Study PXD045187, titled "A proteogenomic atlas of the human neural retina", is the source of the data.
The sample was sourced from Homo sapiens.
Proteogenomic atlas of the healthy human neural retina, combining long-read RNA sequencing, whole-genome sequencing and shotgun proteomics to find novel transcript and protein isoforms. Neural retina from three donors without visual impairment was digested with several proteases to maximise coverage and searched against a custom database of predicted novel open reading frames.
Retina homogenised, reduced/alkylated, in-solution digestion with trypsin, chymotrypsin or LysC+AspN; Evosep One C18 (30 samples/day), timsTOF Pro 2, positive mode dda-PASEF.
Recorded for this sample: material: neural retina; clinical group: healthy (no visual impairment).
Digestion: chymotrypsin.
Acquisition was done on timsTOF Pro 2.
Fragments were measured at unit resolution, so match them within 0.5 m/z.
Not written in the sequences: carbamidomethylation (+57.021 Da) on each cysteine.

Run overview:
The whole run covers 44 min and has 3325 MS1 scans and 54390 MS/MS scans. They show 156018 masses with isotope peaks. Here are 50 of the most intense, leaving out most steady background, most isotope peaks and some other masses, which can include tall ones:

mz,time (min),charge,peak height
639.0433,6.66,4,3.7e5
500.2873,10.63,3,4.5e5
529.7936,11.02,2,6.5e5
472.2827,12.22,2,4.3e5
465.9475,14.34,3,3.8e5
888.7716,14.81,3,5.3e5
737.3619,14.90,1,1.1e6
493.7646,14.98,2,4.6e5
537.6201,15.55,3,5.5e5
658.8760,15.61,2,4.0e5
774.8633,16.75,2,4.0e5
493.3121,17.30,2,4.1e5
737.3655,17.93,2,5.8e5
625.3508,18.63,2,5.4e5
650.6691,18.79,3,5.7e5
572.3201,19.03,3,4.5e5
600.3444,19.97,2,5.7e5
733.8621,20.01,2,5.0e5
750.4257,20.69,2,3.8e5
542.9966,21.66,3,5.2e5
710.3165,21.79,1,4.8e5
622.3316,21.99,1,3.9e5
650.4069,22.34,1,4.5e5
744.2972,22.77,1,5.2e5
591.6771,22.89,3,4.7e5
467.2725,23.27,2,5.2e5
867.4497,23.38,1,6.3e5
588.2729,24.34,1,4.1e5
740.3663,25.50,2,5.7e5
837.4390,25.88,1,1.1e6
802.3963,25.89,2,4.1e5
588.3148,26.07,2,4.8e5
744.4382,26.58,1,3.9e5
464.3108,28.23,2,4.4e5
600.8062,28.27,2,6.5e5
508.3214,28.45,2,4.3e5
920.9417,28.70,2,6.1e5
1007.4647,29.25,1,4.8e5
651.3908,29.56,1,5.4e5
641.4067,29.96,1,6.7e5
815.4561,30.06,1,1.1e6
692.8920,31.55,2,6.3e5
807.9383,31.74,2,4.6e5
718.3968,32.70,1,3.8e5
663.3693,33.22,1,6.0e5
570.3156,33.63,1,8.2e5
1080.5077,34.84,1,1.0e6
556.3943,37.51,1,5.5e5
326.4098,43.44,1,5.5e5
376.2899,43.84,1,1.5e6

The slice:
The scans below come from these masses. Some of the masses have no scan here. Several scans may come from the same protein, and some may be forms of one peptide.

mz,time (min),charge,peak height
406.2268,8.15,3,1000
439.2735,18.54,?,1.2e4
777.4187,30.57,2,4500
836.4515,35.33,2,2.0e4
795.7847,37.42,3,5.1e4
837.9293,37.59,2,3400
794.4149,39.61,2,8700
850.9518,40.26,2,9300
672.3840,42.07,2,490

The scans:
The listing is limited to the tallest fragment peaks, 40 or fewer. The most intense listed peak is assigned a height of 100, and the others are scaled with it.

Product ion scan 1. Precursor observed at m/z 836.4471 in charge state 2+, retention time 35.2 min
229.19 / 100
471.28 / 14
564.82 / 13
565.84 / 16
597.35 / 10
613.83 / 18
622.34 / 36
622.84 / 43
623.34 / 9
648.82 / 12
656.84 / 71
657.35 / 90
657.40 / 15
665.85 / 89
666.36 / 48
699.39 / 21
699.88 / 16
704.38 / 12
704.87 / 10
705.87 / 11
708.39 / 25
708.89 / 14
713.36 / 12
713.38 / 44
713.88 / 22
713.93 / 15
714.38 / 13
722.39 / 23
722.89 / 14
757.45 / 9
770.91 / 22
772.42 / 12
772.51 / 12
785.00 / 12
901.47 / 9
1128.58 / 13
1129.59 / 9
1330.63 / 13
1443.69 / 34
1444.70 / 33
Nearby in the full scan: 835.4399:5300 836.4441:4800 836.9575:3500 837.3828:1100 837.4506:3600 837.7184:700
Peak identities: {"229.19": "y2", "657.35": "y6", "901.47": "b8", "1128.58": "b10", "564.82": "b10(2+)", "622.34": "b11(2+)", "1330.63": "b12", "665.85": "b12(2+)", "1443.69": "b13", "722.39": "b13(2+)", "770.91": "b14(2+)", "772.42": "a7", "1129.59": "b10+i", "1444.70": "b13+i"}
Match: SSLNLRETNLDSLPL (near certain)

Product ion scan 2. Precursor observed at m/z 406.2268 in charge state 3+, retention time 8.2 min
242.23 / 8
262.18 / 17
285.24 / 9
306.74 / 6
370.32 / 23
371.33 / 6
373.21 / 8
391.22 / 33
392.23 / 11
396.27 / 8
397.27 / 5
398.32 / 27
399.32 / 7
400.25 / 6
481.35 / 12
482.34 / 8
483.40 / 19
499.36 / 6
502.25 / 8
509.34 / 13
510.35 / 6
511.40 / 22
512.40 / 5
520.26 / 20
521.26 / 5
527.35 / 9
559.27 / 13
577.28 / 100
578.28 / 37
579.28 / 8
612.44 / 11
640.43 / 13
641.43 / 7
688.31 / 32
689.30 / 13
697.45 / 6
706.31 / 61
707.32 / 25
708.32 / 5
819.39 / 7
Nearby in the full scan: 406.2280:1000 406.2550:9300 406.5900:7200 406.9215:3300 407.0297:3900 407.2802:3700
Peak identities: {"262.18": "y2", "391.22": "y3", "520.26": "y4", "577.28": "y5", "706.31": "y6", "819.39": "y7", "285.24": "b2", "398.32": "b3", "511.40": "b4", "640.43": "b5", "697.45": "b6", "373.21": "y3-18", "502.25": "y4-18", "559.27": "y5-18", "370.32": "a3", "483.40": "a4", "392.23": "y3+i", "399.32": "b3+i", "512.40": "b4+i", "521.26": "y4+i", "578.28": "y5+i", "707.32": "y6+i"}
Match: RKLLEGEESR (near certain)

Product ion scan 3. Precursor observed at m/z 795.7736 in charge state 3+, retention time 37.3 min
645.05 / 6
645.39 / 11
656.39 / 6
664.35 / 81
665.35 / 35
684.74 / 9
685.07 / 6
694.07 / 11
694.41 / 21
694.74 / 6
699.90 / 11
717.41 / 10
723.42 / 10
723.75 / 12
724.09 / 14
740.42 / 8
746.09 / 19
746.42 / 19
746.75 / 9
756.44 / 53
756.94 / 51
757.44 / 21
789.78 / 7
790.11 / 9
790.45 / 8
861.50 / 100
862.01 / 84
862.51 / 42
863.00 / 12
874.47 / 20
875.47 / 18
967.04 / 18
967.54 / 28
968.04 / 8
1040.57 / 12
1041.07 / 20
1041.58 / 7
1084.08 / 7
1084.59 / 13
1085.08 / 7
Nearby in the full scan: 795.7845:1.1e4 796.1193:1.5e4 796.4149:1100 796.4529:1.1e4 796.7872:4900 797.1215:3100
Peak identities: {"664.35": "y6", "874.47": "y8", "656.39": "b11(2+)", "699.90": "b12(2+)", "756.44": "b13(2+)", "861.50": "b15(2+)", "967.54": "b17(2+)", "1041.07": "b18(2+)", "1084.59": "b19(2+)", "790.11": "prec-18(3+)", "665.35": "y6+i"}
Match: RKLLEGEESRISLPLPNFSSL (very likely)

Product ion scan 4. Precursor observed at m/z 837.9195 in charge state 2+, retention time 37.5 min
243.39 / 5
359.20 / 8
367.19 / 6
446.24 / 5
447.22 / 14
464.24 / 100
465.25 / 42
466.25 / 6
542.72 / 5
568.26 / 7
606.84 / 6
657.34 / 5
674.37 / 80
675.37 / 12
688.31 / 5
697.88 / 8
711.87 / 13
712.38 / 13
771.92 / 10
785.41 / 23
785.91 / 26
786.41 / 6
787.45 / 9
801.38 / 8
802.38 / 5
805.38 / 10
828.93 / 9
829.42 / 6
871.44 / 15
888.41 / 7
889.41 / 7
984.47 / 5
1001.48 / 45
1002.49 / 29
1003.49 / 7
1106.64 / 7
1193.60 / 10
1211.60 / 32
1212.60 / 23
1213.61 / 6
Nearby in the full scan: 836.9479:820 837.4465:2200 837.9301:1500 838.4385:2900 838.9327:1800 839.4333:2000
Peak identities: {"367.19": "y3", "464.24": "y4", "674.37": "y6", "787.45": "y7", "688.31": "b6", "801.38": "b7", "888.41": "b8", "1001.48": "b9", "1211.60": "b11", "711.87": "b13(2+)", "785.41": "b14(2+)", "446.24": "y4-18", "447.22": "y4-17", "657.34": "y6-17", "871.44": "b8-17", "984.47": "b9-17", "1193.60": "b11-18", "828.93": "prec-18(2+)", "465.25": "y4+i", "675.37": "y6+i", "802.38": "b7+i", "1002.49": "b9+i", "1212.60": "b11+i"}
Match: EGEESRISLPLPNFS (near certain)

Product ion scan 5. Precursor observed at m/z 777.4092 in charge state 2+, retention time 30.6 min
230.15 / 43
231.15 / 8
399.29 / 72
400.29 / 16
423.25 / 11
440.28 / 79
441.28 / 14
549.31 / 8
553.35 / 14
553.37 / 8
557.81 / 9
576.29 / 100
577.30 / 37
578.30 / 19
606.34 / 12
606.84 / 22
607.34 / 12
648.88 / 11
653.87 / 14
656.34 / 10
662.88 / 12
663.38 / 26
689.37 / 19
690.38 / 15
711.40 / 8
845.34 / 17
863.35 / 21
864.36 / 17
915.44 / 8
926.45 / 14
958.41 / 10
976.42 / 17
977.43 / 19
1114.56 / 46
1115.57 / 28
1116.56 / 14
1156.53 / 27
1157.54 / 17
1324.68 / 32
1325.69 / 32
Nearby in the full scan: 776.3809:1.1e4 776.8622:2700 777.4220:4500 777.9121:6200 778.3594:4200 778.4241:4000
Peak identities: {"230.15": "y2", "440.28": "y4", "553.35": "y5", "656.34": "y12(2+)", "1114.56": "b10", "557.81": "b10(2+)", "606.34": "b11(2+)", "1324.68": "b12", "662.88": "b12(2+)", "711.40": "b13(2+)", "423.25": "y4-17", "441.28": "y4+i", "1115.57": "b10+i", "1325.69": "b12+i"}
Match: LEGEESRISLPLPN (near certain)

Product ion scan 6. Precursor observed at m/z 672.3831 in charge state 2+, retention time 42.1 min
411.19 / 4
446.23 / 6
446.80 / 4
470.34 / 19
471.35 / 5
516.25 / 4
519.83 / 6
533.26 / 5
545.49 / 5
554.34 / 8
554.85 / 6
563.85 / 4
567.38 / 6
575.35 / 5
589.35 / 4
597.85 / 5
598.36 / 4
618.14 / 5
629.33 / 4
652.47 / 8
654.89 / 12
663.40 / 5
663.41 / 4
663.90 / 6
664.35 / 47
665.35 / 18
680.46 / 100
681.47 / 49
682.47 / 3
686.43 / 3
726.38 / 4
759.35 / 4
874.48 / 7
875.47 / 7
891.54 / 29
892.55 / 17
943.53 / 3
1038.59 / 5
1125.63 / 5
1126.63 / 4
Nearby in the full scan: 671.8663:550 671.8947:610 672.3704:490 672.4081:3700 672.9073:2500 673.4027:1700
Peak identities: {"664.35": "y6", "470.34": "b4", "680.46": "b6", "891.54": "b8", "1038.59": "b9", "1125.63": "b10", "652.47": "a6", "471.35": "b4+i", "665.35": "y6+i", "681.47": "b6+i", "892.55": "b8+i", "1126.63": "b10+i"}
Match: RISLPLPNFSSL (near certain)

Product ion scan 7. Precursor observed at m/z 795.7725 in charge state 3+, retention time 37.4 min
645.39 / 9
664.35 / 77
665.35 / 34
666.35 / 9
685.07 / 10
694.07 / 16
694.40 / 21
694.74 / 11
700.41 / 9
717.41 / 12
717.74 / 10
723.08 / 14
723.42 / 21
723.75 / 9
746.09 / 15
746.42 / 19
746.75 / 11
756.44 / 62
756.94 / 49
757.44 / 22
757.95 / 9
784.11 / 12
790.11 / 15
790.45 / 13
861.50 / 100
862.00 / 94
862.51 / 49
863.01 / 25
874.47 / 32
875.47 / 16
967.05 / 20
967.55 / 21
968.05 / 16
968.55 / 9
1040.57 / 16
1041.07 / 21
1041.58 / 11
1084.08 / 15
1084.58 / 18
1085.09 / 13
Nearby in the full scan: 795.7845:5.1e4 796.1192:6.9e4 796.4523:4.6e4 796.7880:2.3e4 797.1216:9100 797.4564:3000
The same precursor as scan 3 and at about the same time. Recurring here: that scan's b13(2+), b15(2+), b17(2+), y6 and y8.
Peak identities: {"664.35": "y6", "874.47": "y8", "756.44": "b13(2+)", "861.50": "b15(2+)", "967.05": "b17(2+)", "1040.57": "b18(2+)", "1084.08": "b19(2+)", "790.11": "prec-18(3+)", "665.35": "y6+i", "875.47": "y8+i"}
Match: RKLLEGEESRISLPLPNFSSL (very likely)

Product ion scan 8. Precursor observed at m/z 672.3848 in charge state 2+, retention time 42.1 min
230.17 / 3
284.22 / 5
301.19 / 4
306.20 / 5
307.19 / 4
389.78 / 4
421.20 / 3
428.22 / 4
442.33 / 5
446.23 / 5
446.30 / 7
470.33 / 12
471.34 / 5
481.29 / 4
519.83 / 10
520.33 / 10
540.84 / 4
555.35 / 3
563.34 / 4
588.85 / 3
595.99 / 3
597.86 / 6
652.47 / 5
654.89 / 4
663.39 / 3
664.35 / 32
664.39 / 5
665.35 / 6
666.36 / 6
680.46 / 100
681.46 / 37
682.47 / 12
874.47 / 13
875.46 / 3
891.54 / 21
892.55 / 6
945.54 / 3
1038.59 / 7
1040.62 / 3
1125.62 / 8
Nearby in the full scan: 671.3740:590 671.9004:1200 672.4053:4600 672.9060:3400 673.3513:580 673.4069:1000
The same precursor as scan 6 and at about the same time. Recurring here: that scan's b4, b6, b8, b9, b10 and y6.
Peak identities: {"306.20": "y3", "664.35": "y6", "874.47": "y8", "470.33": "b4", "680.46": "b6", "891.54": "b8", "1038.59": "b9", "519.83": "b9(2+)", "1125.62": "b10", "442.33": "a4", "652.47": "a6", "471.34": "b4+i", "681.46": "b6+i", "875.46": "y8+i", "892.55": "b8+i"}
Match: RISLPLPNFSSL (very likely)

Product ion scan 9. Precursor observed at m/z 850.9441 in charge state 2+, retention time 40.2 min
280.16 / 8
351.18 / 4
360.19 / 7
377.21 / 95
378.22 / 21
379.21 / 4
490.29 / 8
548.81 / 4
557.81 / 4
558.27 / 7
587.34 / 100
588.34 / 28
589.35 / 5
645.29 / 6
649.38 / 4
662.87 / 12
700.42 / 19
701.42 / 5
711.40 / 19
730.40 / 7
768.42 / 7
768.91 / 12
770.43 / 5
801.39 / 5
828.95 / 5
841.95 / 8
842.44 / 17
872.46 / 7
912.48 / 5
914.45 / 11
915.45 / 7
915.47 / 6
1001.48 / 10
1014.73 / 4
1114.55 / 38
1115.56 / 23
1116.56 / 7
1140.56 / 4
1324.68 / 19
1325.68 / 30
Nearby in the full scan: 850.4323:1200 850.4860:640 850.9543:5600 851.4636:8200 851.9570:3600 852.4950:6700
Against scan 5, the neutral mass is about 147.07 Da heavier. Recurring here: scan 5's b10, b10(2+), b12, b12(2+) and b13(2+). Moved by the same mass: that scan's y2 to 377.21 (y3 here), y4 to 587.34 (y5 here), y5 to 700.42 (y6 here).
Peak identities: {"280.16": "y2", "377.21": "y3", "490.29": "y4", "587.34": "y5", "700.42": "y6", "558.27": "b5", "645.29": "b6", "801.39": "b7", "914.45": "b8", "1001.48": "b9", "1114.55": "b10", "557.81": "b10(2+)", "1324.68": "b12", "662.87": "b12(2+)", "711.40": "b13(2+)", "768.42": "b14(2+)", "360.19": "y3-17", "770.43": "y7-17", "841.95": "prec-18(2+)", "378.22": "y3+i", "588.34": "y5+i", "915.45": "b8+i", "1115.56": "b10+i"}
Match: LEGEESRISLPLPNF (near certain)

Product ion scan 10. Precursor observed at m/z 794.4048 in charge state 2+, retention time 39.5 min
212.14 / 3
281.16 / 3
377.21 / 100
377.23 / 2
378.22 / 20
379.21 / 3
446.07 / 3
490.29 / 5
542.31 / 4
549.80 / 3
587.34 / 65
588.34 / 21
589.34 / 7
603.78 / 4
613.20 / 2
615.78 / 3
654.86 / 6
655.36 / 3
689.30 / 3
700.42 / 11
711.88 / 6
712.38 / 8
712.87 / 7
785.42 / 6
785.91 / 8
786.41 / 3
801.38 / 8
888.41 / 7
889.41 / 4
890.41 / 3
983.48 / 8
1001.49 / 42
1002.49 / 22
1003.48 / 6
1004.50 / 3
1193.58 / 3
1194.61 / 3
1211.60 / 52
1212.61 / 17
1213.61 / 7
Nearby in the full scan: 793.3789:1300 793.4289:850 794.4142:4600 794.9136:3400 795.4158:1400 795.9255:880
Relative to scan 4, the neutral mass is about 87.03 Da lighter. The peaks in common include scan 4's b7, b8, b9, b11 and b13(2+). Shifted by that mass: scan 4's y4 to 377.21 (y3 here), y6 to 587.34 (y5 here), y7 to 700.42 (y6 here).
Peak identities: {"377.21": "y3", "490.29": "y4", "587.34": "y5", "700.42": "y6", "801.38": "b7", "888.41": "b8", "1001.49": "b9", "549.80": "b10(2+)", "1211.60": "b11", "654.86": "b12(2+)", "711.88": "b13(2+)", "983.48": "b9-18", "1193.58": "b11-18", "1194.61": "b11-17", "785.42": "prec-18(2+)", "588.34": "y5+i", "889.41": "b8+i", "1002.49": "b9+i", "1212.61": "b11+i"}
Match: EGEESRISLPLPNF (near certain)

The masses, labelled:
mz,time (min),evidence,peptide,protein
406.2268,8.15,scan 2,RKLLEGEESR,VIM (or a close relative)
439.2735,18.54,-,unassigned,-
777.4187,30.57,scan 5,LEGEESRISLPLPN,VIM
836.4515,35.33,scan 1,SSLNLRETNLDSLPL,VIM
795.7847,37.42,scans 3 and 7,RKLLEGEESRISLPLPNFSSL,VIM
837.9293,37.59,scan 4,EGEESRISLPLPNFS,VIM
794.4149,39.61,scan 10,EGEESRISLPLPNF,VIM
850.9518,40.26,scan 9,LEGEESRISLPLPNF,VIM
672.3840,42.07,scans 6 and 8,RISLPLPNFSSL,VIM

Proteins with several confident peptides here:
- Scans 1, 2, 3, 4, 5, 6, 7, 8, 9 and 10: 8 peptides of Vimentin (VIM, P08670). These scans cover residues 401-433 of its 466 residues. 1 of the peptides could also come from a close relative.